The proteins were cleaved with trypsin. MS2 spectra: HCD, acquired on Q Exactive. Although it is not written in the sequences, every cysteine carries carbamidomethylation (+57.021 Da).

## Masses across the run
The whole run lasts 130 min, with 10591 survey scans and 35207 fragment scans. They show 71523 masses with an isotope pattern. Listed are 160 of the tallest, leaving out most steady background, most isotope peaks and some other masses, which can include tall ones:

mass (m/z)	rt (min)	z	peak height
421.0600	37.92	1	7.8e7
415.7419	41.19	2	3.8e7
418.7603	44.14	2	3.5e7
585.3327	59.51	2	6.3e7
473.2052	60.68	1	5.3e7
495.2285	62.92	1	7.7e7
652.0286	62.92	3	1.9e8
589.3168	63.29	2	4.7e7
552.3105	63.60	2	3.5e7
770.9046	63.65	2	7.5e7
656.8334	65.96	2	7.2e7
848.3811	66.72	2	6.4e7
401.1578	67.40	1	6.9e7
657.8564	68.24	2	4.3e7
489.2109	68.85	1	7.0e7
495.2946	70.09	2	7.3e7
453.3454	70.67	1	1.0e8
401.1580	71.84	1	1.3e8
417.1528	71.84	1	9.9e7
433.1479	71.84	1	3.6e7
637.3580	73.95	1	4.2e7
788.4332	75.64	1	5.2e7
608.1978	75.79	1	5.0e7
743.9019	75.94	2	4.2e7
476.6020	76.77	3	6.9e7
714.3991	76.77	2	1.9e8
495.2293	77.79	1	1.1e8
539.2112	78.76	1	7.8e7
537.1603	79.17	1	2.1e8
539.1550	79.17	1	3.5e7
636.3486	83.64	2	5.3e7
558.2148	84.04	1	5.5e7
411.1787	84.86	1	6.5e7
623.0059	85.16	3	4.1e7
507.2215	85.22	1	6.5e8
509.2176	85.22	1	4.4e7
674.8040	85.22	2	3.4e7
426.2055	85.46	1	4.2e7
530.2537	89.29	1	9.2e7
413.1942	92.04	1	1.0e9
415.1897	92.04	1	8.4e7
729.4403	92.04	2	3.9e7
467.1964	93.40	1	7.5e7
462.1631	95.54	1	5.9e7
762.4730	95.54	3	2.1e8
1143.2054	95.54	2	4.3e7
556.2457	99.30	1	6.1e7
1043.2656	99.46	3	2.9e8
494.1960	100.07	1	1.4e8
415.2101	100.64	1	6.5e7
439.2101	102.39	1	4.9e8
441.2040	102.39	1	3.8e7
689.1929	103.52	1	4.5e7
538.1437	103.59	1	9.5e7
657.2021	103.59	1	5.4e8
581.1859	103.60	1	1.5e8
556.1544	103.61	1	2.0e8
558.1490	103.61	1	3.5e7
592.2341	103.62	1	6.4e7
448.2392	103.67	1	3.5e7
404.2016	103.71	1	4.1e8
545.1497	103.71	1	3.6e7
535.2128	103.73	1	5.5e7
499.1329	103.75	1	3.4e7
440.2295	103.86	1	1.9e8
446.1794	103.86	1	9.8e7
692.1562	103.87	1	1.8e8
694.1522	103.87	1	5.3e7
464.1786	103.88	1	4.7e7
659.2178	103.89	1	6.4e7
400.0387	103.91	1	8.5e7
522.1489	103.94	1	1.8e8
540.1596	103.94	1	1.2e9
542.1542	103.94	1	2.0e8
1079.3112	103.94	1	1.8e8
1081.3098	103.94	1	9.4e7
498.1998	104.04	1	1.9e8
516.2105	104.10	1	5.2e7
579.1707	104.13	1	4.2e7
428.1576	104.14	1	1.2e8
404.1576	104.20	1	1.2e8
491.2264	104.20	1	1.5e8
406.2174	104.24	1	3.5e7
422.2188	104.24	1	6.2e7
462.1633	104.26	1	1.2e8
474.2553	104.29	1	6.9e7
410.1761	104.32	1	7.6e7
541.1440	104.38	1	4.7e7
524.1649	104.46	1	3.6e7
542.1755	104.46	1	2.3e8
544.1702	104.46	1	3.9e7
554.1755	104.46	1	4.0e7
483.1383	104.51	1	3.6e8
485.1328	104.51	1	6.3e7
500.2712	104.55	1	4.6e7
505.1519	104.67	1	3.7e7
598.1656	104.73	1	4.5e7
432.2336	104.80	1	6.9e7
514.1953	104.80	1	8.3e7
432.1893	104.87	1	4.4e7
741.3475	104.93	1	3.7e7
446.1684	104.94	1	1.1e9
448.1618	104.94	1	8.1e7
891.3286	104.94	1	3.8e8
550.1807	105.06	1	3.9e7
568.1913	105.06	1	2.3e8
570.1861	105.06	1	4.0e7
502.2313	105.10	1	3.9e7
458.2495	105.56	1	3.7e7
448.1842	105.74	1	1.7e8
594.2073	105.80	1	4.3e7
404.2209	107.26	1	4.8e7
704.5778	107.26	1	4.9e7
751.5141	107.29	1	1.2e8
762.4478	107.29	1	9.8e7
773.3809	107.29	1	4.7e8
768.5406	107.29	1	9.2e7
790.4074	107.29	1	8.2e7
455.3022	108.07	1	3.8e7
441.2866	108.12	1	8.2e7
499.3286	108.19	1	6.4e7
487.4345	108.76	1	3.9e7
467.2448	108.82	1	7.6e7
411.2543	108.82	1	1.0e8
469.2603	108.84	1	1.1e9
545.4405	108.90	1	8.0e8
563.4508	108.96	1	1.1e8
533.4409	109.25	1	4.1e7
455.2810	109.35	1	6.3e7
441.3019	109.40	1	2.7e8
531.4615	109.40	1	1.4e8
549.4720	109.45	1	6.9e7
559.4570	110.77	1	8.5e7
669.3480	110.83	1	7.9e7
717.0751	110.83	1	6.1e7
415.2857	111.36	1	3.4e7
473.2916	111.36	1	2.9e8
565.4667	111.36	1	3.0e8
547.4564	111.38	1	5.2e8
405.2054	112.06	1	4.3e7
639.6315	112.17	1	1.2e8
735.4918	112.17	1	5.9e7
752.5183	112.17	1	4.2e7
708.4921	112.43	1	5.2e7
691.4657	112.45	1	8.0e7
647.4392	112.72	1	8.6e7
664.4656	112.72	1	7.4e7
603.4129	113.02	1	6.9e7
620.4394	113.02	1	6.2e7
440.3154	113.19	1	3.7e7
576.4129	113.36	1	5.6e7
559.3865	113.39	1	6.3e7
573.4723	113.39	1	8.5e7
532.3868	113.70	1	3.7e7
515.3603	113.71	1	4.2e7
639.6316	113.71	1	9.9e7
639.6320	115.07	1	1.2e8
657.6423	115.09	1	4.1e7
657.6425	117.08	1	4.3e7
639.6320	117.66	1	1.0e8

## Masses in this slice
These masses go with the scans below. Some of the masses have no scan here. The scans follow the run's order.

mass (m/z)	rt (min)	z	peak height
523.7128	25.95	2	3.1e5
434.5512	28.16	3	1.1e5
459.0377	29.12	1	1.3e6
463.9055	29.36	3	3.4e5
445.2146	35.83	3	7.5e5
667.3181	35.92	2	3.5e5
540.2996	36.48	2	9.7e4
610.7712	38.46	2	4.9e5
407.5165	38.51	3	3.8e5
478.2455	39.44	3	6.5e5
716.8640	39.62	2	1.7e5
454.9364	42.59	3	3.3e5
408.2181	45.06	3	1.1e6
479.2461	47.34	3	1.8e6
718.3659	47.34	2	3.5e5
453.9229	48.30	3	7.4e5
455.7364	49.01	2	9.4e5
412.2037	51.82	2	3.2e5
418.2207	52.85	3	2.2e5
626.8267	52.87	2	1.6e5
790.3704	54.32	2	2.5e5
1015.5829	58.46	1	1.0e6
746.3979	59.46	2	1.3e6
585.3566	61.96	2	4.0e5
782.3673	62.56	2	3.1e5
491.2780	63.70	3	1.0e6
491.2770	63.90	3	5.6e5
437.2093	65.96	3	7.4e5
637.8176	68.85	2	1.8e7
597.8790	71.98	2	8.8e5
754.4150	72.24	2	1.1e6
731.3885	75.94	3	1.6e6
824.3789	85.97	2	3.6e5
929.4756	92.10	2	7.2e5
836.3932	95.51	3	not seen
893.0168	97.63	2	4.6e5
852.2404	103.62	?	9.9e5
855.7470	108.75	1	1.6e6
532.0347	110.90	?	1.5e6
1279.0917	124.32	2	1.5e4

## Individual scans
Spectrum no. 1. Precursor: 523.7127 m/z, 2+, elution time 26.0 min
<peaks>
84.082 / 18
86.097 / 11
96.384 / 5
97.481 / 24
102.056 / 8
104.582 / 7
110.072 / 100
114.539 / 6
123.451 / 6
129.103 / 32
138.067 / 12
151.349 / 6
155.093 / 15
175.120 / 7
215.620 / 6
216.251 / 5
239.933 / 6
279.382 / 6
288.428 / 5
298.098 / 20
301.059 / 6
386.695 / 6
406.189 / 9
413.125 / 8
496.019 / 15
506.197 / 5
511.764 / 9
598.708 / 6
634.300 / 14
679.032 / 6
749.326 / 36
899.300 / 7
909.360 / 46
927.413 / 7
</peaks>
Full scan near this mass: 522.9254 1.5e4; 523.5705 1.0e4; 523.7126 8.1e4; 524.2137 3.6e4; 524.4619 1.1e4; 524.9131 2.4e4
Sequence: HCDVEACR
Chance of being right: 99%
Other candidates: none
Peak annotations: immonium H 110.072, y7 909.360, y6 749.326, b2 298.098, y5 634.300, y3 406.189, b3 413.125, immonium E 102.056, y1 175.120

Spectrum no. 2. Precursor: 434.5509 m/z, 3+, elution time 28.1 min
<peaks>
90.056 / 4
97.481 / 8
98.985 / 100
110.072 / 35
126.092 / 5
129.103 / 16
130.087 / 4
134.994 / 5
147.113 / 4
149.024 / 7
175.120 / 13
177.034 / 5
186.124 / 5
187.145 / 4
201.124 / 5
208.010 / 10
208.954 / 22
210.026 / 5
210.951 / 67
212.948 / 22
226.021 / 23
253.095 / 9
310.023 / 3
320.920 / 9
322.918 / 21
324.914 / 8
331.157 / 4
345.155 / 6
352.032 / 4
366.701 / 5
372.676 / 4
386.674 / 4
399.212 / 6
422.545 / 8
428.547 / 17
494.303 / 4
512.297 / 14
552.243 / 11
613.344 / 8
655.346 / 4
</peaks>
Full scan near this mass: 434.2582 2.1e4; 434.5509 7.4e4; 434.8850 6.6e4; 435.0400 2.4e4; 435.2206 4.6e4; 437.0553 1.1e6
Sequence: HDIADHTISHR
Chance of being right: 99%
Other candidates: none
Peak annotations: immonium H 110.072, parent-H2O+++ 428.547, y4 512.297, y1 175.120, b5 552.243, b2 253.095, y5 613.344, b6++ 345.155, y3 399.212, y6-H2O++ 366.701, b7-H2O++ 386.674

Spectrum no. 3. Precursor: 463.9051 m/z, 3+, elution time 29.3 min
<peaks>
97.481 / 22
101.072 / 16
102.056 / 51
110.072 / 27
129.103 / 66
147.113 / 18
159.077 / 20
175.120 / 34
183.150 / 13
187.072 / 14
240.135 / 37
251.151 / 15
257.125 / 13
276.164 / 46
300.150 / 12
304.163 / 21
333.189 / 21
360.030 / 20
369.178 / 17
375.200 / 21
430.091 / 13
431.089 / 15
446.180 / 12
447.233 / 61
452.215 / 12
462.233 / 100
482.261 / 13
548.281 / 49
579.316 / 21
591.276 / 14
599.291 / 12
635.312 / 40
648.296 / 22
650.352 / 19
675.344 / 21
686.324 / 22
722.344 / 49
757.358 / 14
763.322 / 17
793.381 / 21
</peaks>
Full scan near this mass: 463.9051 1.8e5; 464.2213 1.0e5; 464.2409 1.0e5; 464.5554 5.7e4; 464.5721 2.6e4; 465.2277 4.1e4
Sequence: EKEPIASSTNTGR
Chance of being right: 99%
Other candidates: none
Peak annotations: y4 447.233, a1 102.056, y7 722.344, y5 548.281, y6 635.312, b2-H2O 240.135, y1 175.120, y3 333.189, b5-H2O 579.316, y8 793.381, int. AS 159.077, b6-H2O 650.352, b3-H2O 369.178, b12-H2O++ 599.291

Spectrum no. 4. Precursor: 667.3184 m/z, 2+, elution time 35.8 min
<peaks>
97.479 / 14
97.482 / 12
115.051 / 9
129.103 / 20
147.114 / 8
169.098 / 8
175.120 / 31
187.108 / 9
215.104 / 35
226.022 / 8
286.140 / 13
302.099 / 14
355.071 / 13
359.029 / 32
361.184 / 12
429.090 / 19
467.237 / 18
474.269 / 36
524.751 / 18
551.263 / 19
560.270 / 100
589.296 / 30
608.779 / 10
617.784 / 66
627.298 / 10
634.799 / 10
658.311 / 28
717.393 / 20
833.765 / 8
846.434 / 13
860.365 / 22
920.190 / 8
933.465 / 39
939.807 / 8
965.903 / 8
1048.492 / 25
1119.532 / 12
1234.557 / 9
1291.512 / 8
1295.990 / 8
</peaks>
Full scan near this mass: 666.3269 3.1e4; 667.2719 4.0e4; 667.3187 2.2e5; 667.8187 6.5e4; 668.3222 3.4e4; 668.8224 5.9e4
Sequence: VDADSEKDLGER
Chance of being right: 99%
Other candidates: none
Peak annotations: y10++ 560.270, y11++ 617.784, y8 933.465, y4 474.269, b2 215.104, y1 175.120, y5 589.296, parent-H2O++ 658.311, y9 1048.492, b8 860.365, y6 717.393, y10-H2O++ 551.263, y8++ 467.237, y9++ 524.751, int. DAD 302.099, b3 286.140, y7 846.434, y10 1119.532, y3 361.184, y11-H2O++ 608.779, y11 1234.557, a2 187.108

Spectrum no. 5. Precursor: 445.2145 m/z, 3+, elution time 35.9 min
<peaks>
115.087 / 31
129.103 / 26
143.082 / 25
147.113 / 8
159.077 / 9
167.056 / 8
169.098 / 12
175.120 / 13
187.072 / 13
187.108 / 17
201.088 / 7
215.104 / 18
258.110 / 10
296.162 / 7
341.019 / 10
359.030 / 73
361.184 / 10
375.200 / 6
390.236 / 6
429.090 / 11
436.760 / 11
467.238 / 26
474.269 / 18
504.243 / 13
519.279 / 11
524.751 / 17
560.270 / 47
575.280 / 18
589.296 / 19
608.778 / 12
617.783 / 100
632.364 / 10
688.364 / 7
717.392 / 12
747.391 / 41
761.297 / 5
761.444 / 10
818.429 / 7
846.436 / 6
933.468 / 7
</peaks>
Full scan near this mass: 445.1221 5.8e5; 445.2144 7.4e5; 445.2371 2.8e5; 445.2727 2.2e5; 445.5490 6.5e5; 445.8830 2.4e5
Same neutral mass as scan 4, at another charge and at about the same time. Recurring here: that scan's y5, y6, y7, y8, y8++, y9++, y10++ and y11++.
Sequence: VDADSEKDLGER
Chance of being right: 99%
Other candidates: none
Peak annotations: y11++ 617.783, y10++ 560.270, y8++ 467.238, y5 589.296, b2 215.104, y4 474.269, y9++ 524.751, a2 187.108, int. DA 187.072, y1 175.120, y11-H2O++ 608.778, y6 717.392, y3 361.184, int. DA-CO 159.077, y8 933.468, y7 846.436

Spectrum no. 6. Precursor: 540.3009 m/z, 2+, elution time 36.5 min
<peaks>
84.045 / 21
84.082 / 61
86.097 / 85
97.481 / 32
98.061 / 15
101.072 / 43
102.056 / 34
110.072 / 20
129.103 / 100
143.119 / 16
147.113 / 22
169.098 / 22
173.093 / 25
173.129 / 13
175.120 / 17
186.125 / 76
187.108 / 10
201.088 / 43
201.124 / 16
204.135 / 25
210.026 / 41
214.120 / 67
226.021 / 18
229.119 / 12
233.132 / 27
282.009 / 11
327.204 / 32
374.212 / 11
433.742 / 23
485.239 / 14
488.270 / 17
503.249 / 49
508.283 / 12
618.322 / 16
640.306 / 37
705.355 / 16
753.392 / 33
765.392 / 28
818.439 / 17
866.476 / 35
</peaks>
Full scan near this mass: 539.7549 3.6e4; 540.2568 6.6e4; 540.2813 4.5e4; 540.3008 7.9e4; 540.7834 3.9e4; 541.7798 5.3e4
Sequence: NVIIHPSDGK
Chance of being right: 99%
Other candidates: none
Peak annotations: y1-H2O 129.103, immonium L/I 86.097, a2 186.125, b2 214.120, immonium K-NH3 84.082, y5 503.249, y6 640.306, y8 866.476, y7 753.392, b3 327.204, y2 204.135, y8++ 433.742, y1 147.113, immonium H 110.072, y5-H2O 485.239, y2-NH3 187.108

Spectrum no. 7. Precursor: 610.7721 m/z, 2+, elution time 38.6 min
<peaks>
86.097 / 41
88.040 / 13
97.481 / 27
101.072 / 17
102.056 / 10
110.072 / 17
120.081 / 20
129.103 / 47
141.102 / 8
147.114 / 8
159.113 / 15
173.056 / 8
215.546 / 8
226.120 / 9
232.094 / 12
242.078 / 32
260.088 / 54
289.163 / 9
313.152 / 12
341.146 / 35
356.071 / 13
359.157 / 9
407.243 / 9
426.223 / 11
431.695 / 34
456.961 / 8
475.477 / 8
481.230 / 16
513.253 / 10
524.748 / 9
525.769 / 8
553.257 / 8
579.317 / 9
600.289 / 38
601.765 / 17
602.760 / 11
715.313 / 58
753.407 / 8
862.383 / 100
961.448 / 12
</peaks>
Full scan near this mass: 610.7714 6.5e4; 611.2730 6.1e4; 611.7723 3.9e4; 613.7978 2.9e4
Sequence: DGSVFDSSHNR
Chance of being right: 99%
Other candidates: none
Peak annotations: y7 862.383, y6 715.313, b3 260.088, y5 600.289, b4-H2O 341.146, y7++ 431.695, b3-H2O 242.078, immonium F 120.081, immonium H 110.072, parent-H2O++ 601.765, y8++ 481.230, a1 88.040, a3 232.094, y8 961.448, y3 426.223, y4 513.253, y9++ 524.748, b4 359.157, y2 289.163, y10++ 553.257, b2 173.056

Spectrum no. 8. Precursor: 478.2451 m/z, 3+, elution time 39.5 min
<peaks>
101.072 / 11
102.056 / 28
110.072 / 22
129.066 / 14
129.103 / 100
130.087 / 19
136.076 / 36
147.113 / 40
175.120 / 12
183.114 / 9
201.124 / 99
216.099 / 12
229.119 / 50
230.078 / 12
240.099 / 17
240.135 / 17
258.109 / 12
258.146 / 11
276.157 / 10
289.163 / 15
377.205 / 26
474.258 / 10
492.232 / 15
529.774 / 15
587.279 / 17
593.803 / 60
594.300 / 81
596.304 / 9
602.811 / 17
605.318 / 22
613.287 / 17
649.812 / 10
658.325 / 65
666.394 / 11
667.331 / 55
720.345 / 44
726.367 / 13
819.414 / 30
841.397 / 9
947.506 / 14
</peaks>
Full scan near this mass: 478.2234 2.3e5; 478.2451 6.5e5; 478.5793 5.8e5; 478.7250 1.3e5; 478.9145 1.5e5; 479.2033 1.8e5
Sequence: VEQEKVDLDTEK
Chance of being right: 99%
Other candidates: none
Peak annotations: y1-H2O 129.103, a2 201.124, y10-NH3++ 594.300, y11-H2O++ 658.325, y10-H2O++ 593.803, y11++ 667.331, b2 229.119, y6 720.345, y1 147.113, y7 819.414, immonium E 102.056, y3 377.205, y5 605.318, y1-NH3 130.087, int. EQ-H2O 240.099, y10++ 602.811, y4 492.232, y9-H2O++ 529.774, y8 947.506, int. EQ 258.109, immonium Q 101.072, y2-H2O 258.146, y8++ 474.258, y2 276.157, b5-H2O 596.304

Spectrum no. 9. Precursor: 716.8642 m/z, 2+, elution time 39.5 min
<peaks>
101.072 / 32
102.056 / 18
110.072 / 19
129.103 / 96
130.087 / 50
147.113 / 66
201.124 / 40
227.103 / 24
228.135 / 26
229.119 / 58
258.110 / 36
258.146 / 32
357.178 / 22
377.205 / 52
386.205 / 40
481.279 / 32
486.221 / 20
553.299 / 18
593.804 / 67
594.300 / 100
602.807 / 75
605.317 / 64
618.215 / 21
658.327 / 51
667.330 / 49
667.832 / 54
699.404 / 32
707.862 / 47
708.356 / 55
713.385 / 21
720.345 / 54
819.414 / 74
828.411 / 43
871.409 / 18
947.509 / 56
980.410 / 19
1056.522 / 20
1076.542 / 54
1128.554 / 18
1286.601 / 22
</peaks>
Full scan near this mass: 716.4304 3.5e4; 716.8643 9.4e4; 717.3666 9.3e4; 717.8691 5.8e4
The same neutral mass as scan 8, at another charge and at about the same time. Shared peaks include that scan's y1, y3, y5, y6, y7, y8, y10++ and y11++.
Sequence: VEQEKVDLDTEK
Chance of being right: 99%
Other candidates: none
Peak annotations: y10-NH3++ 594.300, y1-H2O 129.103, y10++ 602.807, y7 819.414, y10-H2O++ 593.804, y1 147.113, y5 605.317, b2 229.119, y8 947.509, parent-NH3++ 708.356, y6 720.345, y11++ M+1 667.832, y9 1076.542, y3 377.205, y11-H2O++ 658.327, y1-NH3 130.087, y11++ 667.330, parent-H2O++ 707.862, b7 828.411, int. QEK 386.205, a2 201.124, int. EQ 258.110, y2-H2O 258.146, immonium Q 101.072, b3 357.178, b6 713.385, b4 486.221, b9 1056.522, immonium E 102.056

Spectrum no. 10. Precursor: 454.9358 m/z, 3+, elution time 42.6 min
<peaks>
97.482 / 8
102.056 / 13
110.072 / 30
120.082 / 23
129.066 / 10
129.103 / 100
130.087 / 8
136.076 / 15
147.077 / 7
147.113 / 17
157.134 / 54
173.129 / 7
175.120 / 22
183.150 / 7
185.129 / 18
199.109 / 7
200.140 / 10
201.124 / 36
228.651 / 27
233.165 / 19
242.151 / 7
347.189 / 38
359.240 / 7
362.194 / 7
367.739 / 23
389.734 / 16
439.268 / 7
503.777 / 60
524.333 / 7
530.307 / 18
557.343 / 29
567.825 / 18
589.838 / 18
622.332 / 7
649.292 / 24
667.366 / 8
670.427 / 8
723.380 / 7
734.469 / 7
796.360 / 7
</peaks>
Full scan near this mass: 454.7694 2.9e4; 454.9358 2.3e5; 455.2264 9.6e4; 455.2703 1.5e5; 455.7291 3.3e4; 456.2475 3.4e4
Sequence: ALKEHNLTPLAR
Chance of being right: 99%
Other candidates: none
Peak annotations: a2 157.134, b6++ 347.189, immonium H 110.072, y5 557.343, y4++ 228.651, y1 175.120, y10++ 589.838, b2 185.129, immonium E 102.056, y6 670.427, y4-NH3 439.268, y3 359.240

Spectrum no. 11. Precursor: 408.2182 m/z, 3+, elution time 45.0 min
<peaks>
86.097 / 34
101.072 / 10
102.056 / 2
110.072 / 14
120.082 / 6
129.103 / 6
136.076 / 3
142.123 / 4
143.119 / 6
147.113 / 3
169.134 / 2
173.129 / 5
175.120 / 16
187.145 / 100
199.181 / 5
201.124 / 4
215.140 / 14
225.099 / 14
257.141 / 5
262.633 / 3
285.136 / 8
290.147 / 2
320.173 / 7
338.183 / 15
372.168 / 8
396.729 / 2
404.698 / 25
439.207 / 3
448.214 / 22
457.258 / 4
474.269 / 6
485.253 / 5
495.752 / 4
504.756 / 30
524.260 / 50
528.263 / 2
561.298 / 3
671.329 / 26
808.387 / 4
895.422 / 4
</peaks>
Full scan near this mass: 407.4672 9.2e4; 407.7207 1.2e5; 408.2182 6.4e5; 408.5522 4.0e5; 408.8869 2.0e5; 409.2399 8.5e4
Sequence: TLVTHFPHDR
Chance of being right: 99%
Other candidates: none
Peak annotations: a2 187.145, y4 524.260, immonium L/I 86.097, y8++ 504.756, y5 671.329, y6++ 404.698, y1 175.120, int. VTH 338.183, b2 215.140, immonium H 110.072, int. HF 285.136, int. VTH-H2O 320.173, immonium F 120.082, int. VTHF 485.253, int. HF-CO 257.141, int. VT-CO 173.129, int. VT 201.124, y8-H2O++ 495.752, y6 808.387, y4++ 262.633, y9++ 561.298, y2 290.147

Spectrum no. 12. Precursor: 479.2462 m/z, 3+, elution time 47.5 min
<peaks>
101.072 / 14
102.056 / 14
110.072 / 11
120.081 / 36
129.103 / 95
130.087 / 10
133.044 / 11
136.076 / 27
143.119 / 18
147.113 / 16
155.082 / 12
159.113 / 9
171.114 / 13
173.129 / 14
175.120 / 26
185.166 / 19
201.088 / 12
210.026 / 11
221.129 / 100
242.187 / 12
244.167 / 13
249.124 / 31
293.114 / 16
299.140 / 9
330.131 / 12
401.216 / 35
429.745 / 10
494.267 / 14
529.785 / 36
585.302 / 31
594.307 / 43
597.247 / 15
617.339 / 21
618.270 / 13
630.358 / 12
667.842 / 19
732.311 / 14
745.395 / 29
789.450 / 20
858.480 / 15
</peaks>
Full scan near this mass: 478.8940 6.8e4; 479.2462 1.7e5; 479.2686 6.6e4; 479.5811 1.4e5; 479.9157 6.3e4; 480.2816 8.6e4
Sequence: TFEAEIQANKER
Chance of being right: 99%
Other candidates: none
Peak annotations: a2 221.129, y10++ 594.307, immonium F 120.081, y9++ 529.785, y10-H2O++ 585.302, b2 249.124, y6 745.395, y1 175.120, y5 617.339, y11++ 667.842, y7 858.480, immonium Q 101.072, y8++ 494.267, immonium E 102.056, int. EAE 330.131, int. EA 201.088, y7++ 429.745

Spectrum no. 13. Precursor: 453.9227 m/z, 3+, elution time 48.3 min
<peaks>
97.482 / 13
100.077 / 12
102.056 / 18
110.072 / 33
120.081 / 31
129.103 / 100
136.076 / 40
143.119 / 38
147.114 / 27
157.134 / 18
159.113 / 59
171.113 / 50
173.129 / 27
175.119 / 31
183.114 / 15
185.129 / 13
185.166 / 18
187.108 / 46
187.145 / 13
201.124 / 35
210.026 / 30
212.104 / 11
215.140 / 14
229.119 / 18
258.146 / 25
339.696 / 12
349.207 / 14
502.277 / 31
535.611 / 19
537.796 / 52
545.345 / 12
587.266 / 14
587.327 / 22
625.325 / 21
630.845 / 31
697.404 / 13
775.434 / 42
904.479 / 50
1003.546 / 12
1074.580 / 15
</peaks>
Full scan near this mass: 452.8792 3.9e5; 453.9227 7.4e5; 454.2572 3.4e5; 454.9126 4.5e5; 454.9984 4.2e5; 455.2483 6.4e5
Sequence: VSVAVETEEIRK
Chance of being right: 99%
Other candidates: none
Peak annotations: y1-H2O 129.103, a2 159.113, y9++ 537.796, y7 904.479, b2 187.108, y6 775.434, y11++ 630.845, y8++ 502.277, y1 147.114, int. SVA 258.146, y10++ 587.327, immonium E 102.056, y9 1074.580, y4 545.345, y8 1003.546

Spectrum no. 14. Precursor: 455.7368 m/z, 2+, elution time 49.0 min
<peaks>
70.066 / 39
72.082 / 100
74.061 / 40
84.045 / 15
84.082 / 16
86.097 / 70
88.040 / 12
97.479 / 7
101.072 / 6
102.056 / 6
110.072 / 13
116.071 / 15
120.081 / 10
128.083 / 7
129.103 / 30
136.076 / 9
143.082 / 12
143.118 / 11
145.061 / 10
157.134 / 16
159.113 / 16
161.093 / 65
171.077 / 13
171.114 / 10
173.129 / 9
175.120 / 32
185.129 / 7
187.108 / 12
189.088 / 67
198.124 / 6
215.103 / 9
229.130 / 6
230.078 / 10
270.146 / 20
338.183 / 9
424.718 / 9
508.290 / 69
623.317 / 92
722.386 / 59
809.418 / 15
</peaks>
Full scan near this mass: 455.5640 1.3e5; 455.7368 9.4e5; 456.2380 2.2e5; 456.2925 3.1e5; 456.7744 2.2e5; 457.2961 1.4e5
Sequence: TSVDGLYR
Chance of being right: 99%
Other candidates: none
Peak annotations: immonium V 72.082, y5 623.317, immonium L/I 86.097, y4 508.290, b2 189.088, a2 161.093, y6 722.386, a1 74.061, y1 175.120, b3-H2O 270.146, int. SV-CO 159.113, y7 809.418, b2-H2O 171.077, immonium D 88.040, int. SV 187.108, int. GL-CO 143.118, int. GL 171.114, immonium Y 136.076, y2 338.183, int. VD 215.103

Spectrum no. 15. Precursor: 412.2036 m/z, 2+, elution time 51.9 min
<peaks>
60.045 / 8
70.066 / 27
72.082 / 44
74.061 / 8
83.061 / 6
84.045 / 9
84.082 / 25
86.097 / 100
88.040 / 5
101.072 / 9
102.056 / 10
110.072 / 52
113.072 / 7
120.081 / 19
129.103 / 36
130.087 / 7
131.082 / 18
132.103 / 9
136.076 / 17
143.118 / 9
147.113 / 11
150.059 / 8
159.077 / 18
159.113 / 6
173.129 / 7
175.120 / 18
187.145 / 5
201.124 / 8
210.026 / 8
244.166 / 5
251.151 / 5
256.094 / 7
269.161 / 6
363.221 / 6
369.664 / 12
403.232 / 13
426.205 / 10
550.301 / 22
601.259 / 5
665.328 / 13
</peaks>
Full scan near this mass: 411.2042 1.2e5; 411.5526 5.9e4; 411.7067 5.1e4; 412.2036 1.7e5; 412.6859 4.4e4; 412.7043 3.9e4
Sequence: ASDFLDR
Chance of being right: 98%
Other candidates: none
Peak annotations: immonium L/I 86.097, y4 550.301, immonium F 120.081, a2 131.082, y1 175.120, b2 159.077, y3 403.232, y5 665.328, immonium S 60.045, b3-H2O 256.094, immonium D 88.040

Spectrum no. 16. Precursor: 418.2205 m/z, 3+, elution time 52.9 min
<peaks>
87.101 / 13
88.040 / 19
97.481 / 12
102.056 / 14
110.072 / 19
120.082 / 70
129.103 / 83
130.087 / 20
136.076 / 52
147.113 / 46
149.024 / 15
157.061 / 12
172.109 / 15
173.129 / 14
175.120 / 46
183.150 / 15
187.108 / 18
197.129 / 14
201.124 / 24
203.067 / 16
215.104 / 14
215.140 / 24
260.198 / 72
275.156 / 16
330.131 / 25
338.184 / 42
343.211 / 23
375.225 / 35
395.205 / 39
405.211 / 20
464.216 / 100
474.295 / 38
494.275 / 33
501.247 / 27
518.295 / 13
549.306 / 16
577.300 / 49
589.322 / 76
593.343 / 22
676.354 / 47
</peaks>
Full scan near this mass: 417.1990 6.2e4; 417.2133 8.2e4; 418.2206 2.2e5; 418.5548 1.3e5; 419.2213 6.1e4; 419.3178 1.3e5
Sequence: KYGDISDVDLK
Chance of being right: 99%
Other candidates: none
Peak annotations: b4 464.216, y1-H2O 129.103, y5 589.322, y2 260.198, immonium Y 136.076, b5 577.300, y6 676.354, y1 147.113, y4 474.295, y3 375.225, int. DVD 330.131, int. IS 201.124, y1-NH3 130.087, immonium D 88.040, int. DV-CO 187.108, int. SD 203.067, a5 549.306, int. DV 215.104, int. IS-CO 173.129

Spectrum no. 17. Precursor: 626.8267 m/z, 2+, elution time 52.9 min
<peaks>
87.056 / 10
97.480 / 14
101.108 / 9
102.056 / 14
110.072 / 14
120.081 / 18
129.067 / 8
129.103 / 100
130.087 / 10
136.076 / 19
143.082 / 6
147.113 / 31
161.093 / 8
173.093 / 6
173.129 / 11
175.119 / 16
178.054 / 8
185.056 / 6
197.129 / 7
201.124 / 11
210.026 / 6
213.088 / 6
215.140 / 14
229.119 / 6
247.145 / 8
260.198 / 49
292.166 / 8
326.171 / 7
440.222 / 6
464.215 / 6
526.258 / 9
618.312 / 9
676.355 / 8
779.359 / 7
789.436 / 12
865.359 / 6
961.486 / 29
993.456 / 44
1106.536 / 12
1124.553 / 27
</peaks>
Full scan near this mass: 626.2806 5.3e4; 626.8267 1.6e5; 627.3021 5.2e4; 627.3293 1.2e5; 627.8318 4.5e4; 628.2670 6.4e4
The same neutral mass as scan 16, at another charge and at about the same time. The peaks in common include that scan's b4, y1, y2 and y6.
Sequence: KYGDISDVDLK
Chance of being right: 99%
Other candidates: none
Peak annotations: y1-H2O 129.103, y2 260.198, b9 993.456, y1 147.113, y9 961.486, y10 1124.553, immonium Y 136.076, y7 789.436, b10 1106.536, int. IS 201.124, int. IS-CO 173.129, y1-NH3 130.087, a1 101.108, parent-NH3++ 618.312, y6 676.355, b2 292.166, b7 779.359, b4 464.215, int. DI 229.119

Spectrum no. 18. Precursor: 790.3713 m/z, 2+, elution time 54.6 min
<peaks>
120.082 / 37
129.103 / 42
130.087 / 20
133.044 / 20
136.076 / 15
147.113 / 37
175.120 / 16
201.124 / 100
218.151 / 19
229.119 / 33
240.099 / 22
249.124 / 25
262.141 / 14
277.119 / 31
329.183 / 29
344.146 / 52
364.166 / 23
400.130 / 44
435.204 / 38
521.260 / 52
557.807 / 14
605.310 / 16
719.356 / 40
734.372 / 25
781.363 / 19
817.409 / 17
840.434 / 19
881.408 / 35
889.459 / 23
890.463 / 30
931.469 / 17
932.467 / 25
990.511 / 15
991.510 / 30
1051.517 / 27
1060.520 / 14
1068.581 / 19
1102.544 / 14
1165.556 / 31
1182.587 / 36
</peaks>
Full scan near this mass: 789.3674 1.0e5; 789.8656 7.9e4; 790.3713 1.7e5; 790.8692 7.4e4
Sequence: DIDANGIM(ox)NVSATDK
Chance of being right: 99%
Other candidates: none
Peak annotations: a2 201.124, y5 521.260, b3 344.146, y1-H2O 129.103, y1 147.113, y8 881.408, b2 229.119, y11 1165.556, y10 1051.517, y7 734.372, y1-NH3 130.087, parent-H2O++ 781.363, y8-CH4SO 817.409, y2 262.141

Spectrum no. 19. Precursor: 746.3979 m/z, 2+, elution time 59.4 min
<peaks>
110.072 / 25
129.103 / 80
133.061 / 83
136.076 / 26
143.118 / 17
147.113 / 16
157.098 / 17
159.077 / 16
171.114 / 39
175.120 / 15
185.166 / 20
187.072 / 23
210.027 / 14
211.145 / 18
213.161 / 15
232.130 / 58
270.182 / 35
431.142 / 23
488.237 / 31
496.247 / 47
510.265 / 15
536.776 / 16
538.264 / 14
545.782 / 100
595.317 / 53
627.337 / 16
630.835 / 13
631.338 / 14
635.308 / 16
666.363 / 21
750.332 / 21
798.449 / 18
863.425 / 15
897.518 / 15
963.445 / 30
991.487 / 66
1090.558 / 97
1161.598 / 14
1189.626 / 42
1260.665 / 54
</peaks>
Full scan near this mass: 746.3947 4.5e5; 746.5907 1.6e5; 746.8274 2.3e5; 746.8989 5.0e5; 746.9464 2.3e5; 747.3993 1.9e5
Sequence: ASLEHPEVQVVAVN
Chance of being right: 99%
Other candidates: none
Peak annotations: b10++ 545.782, b10 1090.558, y1 133.061, b9 991.487, y2 232.130, b12 1260.665, b11++ 595.317, b9++ 496.247, b11 1189.626, int. VA 171.114, int. VVA 270.182, immonium H 110.072, int. VA-CO 143.118, b2 159.077, b10-H2O++ 536.776, b8 863.425, b5 538.264, b12++ M+1 631.338, b12++ 630.835

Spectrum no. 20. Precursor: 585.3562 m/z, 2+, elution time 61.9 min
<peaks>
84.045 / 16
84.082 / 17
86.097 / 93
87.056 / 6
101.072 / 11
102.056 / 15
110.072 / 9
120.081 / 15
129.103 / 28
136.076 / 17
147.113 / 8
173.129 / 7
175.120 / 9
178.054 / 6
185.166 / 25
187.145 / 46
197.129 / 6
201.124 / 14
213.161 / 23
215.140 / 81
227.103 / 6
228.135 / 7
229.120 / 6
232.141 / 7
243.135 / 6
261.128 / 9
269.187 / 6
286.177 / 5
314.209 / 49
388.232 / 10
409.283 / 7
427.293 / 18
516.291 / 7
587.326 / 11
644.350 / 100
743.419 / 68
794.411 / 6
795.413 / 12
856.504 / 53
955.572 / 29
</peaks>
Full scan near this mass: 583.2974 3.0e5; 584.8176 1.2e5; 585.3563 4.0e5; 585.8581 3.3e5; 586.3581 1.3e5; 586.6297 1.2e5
Sequence: TLVLVGAQGVGR
Chance of being right: 99%
Other candidates: none
Peak annotations: y7 644.350, immonium L/I 86.097, b2 215.140, y8 743.419, y9 856.504, b3 314.209, a2 187.145, y10 955.572, int. LV-CO 185.166, int. LV 213.161, b4 427.293, immonium Q-NH3 84.045, immonium Q 101.072, y6 587.326, y4 388.232, y1 175.120, int. VGA 228.135, b4-H2O 409.283, y5 516.291, y2 232.141, b2-H2O 197.129

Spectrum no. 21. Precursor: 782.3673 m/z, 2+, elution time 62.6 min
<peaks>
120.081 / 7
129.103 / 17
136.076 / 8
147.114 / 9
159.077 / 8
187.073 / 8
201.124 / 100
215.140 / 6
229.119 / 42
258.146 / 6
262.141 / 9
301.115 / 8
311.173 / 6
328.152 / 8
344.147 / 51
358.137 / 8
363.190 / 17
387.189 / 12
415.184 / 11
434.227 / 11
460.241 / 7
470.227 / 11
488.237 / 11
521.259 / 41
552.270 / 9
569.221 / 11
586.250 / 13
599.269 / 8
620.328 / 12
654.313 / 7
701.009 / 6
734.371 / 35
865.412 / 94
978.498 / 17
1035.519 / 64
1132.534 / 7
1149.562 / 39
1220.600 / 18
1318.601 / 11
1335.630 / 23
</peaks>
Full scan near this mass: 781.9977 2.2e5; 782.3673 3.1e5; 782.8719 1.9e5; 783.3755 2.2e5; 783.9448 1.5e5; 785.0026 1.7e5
Relative to scan 18, this peptide measures about 16.01 Da lighter. The peaks in common include scan 18's b2, b3, y1, y2, y5 and y7. Shifted by that mass: that scan's y8 to 865.412, y10 to 1035.519, y11 to 1149.562.
Sequence: DIDANGIMNVSATDK
Chance of being right: 90%
Other candidates: none
Peak annotations: a2 201.124, y8 865.412, y10 1035.519, b3 344.147, b2 229.119, y5 521.259, y11 1149.562, y7 734.371, y13 1335.630, y12 1220.600, y3 363.190, y9 978.498, y1-H2O 129.103, b6 586.250, y6 620.328, a4 387.189, y13-NH3 1318.601, y4 434.227, b4 415.184, b6-NH3 569.221, y1 147.114, y2 262.141, int. DANG 358.137, int. DAN 301.115, int. DA 187.073, int. SA 159.077, y11-NH3 1132.534, int. VSA 258.146

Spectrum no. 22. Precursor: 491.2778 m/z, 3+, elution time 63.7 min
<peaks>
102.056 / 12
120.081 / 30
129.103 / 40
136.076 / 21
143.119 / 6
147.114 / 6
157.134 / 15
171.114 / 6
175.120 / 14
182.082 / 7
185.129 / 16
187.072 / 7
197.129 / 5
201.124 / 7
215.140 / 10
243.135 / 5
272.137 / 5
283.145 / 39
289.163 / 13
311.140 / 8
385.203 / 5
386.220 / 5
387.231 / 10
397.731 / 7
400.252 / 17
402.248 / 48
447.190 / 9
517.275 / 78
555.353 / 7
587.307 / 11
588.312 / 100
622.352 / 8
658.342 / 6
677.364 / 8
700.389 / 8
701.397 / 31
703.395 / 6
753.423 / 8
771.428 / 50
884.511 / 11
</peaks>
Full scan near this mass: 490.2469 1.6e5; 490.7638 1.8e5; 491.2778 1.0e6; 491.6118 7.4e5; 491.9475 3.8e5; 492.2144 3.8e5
Sequence: LAKLESELADLNR
Chance of being right: 99%
Other candidates: none
Peak annotations: y5 588.312, y4 517.275, b7 771.428, y3 402.248, y6 701.397, b2 185.129, a2 157.134, y1 175.120, y2 289.163, immonium E 102.056, b8 884.511, int. LE-CO 215.140, b7-H2O 753.423, int. AD 187.072, b5 555.353, int. LE 243.135, b7++ 386.220, y2-NH3 272.137

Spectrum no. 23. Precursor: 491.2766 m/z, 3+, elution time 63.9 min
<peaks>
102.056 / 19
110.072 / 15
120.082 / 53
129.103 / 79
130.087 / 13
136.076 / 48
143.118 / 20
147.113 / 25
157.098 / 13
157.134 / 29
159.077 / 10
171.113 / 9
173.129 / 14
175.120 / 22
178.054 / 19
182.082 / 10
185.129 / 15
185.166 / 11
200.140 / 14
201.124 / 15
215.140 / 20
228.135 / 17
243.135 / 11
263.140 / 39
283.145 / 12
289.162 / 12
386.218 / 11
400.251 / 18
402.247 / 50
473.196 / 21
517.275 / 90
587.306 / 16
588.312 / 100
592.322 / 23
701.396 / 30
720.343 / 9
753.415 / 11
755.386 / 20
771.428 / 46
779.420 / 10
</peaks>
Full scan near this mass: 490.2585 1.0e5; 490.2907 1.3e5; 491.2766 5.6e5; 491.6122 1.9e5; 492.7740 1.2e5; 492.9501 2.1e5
Same precursor as scan 22 and at about the same time. Recurring here: scan 22's b7, b7++, y1, y2, y3, y4, y5 and y6.
Sequence: LAKLESELADLNR
Chance of being right: 99%
Other candidates: none
Peak annotations: y5 588.312, y4 517.275, y3 402.247, b7 771.428, y6 701.396, a2 157.134, y1 175.120, int. LE-CO 215.140, immonium E 102.056, int. LN 228.135, b2 185.129, int. AK 200.140, y2 289.162, b7++ 386.218, b7-H2O 753.415, int. LE 243.135

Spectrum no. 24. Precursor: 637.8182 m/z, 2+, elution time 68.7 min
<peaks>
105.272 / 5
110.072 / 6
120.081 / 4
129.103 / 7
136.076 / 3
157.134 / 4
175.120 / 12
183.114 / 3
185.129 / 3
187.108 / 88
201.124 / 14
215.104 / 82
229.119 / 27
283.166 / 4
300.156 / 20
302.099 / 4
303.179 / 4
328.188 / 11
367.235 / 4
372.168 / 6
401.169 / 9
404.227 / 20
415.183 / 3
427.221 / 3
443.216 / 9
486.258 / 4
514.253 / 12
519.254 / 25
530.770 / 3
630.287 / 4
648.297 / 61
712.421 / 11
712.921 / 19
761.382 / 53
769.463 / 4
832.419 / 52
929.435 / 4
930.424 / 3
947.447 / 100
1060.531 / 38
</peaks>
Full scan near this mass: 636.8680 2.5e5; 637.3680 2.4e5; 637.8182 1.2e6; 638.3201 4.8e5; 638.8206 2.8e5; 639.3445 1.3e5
Sequence: DVIDALEDTQR
Chance of being right: 99%
Other candidates: none
Peak annotations: y8 947.447, a2 187.108, b2 215.104, y5 648.297, y6 761.382, y7 832.419, y9 1060.531, int. ID 229.119, y4 519.254, y3 404.227, int. IDA 300.156, int. ID-CO 201.124, b5 514.253, y1 175.120, b3 328.188, b4 443.216, y8-H2O 929.435, int. AL-CO 157.134, a5 486.258, y5-H2O 630.287, y2 303.179, y8-NH3 930.424, y9++ 530.770, int. AL 185.129

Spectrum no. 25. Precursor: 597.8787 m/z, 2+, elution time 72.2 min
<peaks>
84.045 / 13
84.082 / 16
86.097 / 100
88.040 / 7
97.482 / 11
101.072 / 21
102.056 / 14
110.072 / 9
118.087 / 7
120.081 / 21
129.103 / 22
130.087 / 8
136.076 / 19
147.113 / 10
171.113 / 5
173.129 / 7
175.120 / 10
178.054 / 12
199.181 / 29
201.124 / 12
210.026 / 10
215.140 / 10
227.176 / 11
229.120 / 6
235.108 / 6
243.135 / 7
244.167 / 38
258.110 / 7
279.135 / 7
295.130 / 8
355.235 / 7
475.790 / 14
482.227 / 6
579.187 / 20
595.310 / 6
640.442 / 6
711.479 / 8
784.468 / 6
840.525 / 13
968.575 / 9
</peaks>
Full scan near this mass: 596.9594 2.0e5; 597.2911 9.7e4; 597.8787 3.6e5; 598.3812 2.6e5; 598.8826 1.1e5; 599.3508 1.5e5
Sequence: LLQEAGILIPK
Chance of being right: 99%
Other candidates: none
Peak annotations: immonium L/I 86.097, y2 244.167, a2 199.181, y1-H2O 129.103, immonium Q 101.072, immonium K-NH3 84.082, y9-H2O++ 475.790, immonium E 102.056, immonium E-H2O 84.045, y8 840.525, b2 227.176, y1 147.113, y9 968.575, y1-NH3 130.087, y7 711.479, int. QE 258.110, b3 355.235, y6 640.442, b6-NH3 595.310, int. GI 171.113

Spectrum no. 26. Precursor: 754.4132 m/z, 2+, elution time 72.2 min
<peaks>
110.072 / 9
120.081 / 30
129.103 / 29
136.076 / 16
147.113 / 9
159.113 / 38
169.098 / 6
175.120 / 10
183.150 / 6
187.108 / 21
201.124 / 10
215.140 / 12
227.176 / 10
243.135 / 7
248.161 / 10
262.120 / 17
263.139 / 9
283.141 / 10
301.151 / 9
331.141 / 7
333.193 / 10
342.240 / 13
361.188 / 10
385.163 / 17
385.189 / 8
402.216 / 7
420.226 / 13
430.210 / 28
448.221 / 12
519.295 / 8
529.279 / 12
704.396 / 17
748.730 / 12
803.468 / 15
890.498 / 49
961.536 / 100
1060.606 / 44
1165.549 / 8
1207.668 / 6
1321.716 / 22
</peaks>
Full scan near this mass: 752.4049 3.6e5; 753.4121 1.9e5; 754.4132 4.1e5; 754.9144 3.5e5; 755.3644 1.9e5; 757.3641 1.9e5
Sequence: SVGGFVASVNQTLTK
Chance of being right: 99%
Other candidates: none
Peak annotations: y9 961.536, y8 890.498, y10 1060.606, a2 159.113, immonium F 120.081, y1-H2O 129.103, b5-H2O 430.210, y13 1321.716, b2 187.108, y6 704.396, int. GGF 262.120, y7 803.468, a5 420.226, b5 448.221, int. TL 215.140, b6-H2O 529.279, int. VGGF 361.188, b4-H2O 283.141, y2 248.161, y1 147.113, b4 301.151, b2-H2O 169.098, y11 1207.668

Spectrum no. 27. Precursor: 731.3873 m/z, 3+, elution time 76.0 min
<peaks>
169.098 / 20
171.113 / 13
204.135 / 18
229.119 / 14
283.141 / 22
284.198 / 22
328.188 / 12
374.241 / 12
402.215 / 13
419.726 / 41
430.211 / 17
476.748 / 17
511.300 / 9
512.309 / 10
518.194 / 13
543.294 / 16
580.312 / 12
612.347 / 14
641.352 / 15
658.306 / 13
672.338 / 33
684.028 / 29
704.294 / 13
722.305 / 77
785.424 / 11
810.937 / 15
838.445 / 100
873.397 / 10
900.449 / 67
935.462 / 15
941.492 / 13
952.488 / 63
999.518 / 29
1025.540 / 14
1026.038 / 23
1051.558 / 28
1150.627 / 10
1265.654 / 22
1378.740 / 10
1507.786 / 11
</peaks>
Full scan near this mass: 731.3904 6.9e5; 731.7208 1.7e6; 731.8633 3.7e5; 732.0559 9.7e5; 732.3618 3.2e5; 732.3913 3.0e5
Sequence: AAPANFLEIDVVNPETHGLGK
Chance of being right: 99%
Other candidates: none
Peak annotations: y8 838.445, y9 952.488, y8++ 419.726, int. PANFLE 672.338, y19+++ 684.028, y10 1051.558, y19++ M+1 1026.038, y12 1265.654, int. PAN 283.141, int. AP 169.098, y2 204.135, int. PANF 430.211, y9++ 476.748, int. PANFL 543.294, y15++ 810.937, y9-NH3 935.462, int. ID 229.119, y19++ 1025.540, y6 612.347, int. GL 171.113, y17++ 941.492, y4 374.241, int. IDV 328.188, y14 1507.786, y13 1378.740, y11 1150.627, y5 511.300

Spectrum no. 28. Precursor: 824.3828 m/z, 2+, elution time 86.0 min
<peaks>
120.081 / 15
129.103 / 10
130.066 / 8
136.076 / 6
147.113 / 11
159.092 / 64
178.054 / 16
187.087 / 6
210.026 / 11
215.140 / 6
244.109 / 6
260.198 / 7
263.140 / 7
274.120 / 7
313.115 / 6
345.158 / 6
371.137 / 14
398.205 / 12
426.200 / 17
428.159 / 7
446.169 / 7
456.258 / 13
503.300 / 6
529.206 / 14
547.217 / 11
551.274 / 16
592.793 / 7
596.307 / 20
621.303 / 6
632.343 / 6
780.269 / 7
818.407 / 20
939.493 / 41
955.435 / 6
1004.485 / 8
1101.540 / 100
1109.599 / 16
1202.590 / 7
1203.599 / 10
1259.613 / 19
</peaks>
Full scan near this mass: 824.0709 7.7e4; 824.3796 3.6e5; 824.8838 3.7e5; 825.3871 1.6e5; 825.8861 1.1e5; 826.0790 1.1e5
Sequence: N(deam)SWGTPWGEEGWLK
Chance of being right: 98%
Other candidates: none
Peak annotations: y9 1101.540, immonium W 159.092, y7 818.407, y11 1259.613, y9++ 551.274, b5-H2O 529.206, b3-H2O 371.137, y1 147.113, b5 547.217, y10 M+1 1203.599, y1-H2O 129.103, y8 1004.485, y10 1202.590, int. SW 274.120, y2 260.198, b4-H2O 428.159, y10-H2O++ 592.793, b4 446.169, y4 503.300, int. WGT 345.158, y11-H2O++ 621.303, y5 632.343, int. WG 244.109

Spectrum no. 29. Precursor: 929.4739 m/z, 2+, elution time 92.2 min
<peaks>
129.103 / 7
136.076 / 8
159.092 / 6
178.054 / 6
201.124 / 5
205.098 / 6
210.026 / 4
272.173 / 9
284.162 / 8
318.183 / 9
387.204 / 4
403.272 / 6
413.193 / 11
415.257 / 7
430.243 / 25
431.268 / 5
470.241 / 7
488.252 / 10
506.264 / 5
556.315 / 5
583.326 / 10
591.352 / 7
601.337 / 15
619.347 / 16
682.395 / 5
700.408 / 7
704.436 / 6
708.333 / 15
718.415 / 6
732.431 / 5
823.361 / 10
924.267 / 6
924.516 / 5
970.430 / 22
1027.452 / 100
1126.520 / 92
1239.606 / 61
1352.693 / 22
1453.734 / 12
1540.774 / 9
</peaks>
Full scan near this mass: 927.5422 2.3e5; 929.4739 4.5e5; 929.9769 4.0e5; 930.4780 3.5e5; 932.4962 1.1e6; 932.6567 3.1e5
Sequence: FGISTLIVGFDYDGTPR
Chance of being right: 99%
Other candidates: none
Peak annotations: y9 1027.452, y10 1126.520, y11 1239.606, y4 430.243, y8 970.430, y12 1352.693, b6 619.347, b6-H2O 601.337, y6 708.333, y13 1453.734, b5-H2O 488.252, y7 823.361, y2 272.173, y14 1540.774, b3 318.183, immonium Y 136.076, a6 591.352, int. ISTL 415.257, a7 704.436, b2 205.098, int. IS 201.124, b5 506.264, b7 732.431, b4-H2O 387.204

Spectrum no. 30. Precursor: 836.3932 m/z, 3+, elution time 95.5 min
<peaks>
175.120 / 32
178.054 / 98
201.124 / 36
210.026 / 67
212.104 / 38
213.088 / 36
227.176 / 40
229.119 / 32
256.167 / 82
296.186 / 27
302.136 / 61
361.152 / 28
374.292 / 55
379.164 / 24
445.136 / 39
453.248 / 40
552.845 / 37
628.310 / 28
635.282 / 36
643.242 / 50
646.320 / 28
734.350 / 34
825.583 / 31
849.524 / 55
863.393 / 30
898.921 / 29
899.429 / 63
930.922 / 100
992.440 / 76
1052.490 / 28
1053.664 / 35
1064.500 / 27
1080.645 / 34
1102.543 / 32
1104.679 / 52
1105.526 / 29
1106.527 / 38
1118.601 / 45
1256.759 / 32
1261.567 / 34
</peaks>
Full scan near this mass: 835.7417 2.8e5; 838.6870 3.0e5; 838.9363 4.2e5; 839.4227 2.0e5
Sequence: LTWWTRHDKQ(deam)SDTDVMEEAR at M+2
Chance of being right: 45%
Other candidates: LTWWTRHDKQSDTDVMEEAR at M+3, probability 15%; none of these, probability 40%
The 1 Da shift has two readings: isotope or deamidation.
Peak annotations, taking the likeliest candidate: b16-H2O++ 992.440, y5 635.282, y6 734.350, y1 175.120

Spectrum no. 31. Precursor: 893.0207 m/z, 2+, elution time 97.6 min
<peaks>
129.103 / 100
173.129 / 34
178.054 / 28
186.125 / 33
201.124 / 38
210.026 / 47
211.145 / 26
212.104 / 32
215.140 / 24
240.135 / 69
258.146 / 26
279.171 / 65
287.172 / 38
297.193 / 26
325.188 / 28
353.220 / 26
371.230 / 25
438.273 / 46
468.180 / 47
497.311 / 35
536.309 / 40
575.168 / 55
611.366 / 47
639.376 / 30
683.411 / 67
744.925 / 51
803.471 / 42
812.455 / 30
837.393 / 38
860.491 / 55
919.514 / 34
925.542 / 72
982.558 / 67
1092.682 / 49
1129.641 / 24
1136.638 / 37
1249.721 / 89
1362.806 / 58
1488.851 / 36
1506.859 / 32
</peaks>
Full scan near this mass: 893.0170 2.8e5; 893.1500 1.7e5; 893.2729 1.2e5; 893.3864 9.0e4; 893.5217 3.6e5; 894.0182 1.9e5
Sequence: TGKPLSVELGPGILGSIF
Chance of being right: 90%
Other candidates: none
Peak annotations: b13 1249.721, b9 925.542, int. LGS-H2O 240.135, b7 683.411, b10 982.558, y2 279.171, b14 1362.806, y9 860.491, b16-H2O++ 744.925, int. PGILG 438.273, y8 803.471, y5 536.309, b3 287.172, int. LS 201.124, b12 1136.638, b16-H2O 1488.851, b5 497.311, int. LS-CO 173.129, int. GK 186.125, b16 1506.859, int. GPG 212.104, b8 812.455, int. PLSVEL 639.376, int. LGPG 325.188, int. LGS 258.146, int. PL 211.145, int. ILGS 371.230

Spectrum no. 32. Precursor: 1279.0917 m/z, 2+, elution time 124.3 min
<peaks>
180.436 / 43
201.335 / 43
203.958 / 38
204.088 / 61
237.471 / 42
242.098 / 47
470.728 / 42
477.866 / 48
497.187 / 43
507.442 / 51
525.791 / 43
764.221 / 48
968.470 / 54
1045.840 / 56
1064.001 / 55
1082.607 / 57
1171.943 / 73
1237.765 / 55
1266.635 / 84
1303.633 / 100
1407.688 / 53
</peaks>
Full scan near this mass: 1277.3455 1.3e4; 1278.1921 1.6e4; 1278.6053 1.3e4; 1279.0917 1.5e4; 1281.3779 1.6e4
Sequence: no confident match

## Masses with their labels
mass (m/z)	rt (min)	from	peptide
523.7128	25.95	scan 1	HCDVEACR
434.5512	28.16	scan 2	HDIADHTISHR
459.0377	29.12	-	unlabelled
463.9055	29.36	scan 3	EKEPIASSTNTGR
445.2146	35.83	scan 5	VDADSEKDLGER
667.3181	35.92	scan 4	VDADSEKDLGER
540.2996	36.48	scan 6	NVIIHPSDGK
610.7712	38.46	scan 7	DGSVFDSSHNR
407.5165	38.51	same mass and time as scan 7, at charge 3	DGSVFDSSHNR
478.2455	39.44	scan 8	VEQEKVDLDTEK
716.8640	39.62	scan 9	VEQEKVDLDTEK
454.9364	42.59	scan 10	ALKEHNLTPLAR
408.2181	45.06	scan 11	TLVTHFPHDR
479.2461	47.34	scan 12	TFEAEIQANKER
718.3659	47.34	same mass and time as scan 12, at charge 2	TFEAEIQANKER
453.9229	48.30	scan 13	VSVAVETEEIRK
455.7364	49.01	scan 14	TSVDGLYR
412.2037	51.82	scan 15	ASDFLDR
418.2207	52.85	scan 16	KYGDISDVDLK
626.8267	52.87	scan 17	KYGDISDVDLK
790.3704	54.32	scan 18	DIDANGIM(ox)NVSATDK
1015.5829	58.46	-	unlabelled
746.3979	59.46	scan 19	ASLEHPEVQVVAVN
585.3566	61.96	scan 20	TLVLVGAQGVGR
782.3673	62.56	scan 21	DIDANGIMNVSATDK
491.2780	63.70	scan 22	LAKLESELADLNR
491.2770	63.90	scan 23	LAKLESELADLNR
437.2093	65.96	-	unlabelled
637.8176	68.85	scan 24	DVIDALEDTQR
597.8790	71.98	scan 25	LLQEAGILIPK
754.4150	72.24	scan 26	SVGGFVASVNQTLTK
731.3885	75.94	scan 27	AAPANFLEIDVVNPETHGLGK
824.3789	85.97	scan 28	N(deam)SWGTPWGEEGWLK
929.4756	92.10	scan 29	FGISTLIVGFDYDGTPR
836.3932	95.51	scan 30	LTWWTRHDKQ(deam)SDTDVMEEAR at M+2 (only a guess)
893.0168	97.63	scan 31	TGKPLSVELGPGILGSIF
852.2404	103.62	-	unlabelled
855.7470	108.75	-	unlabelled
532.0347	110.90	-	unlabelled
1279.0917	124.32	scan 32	unlabelled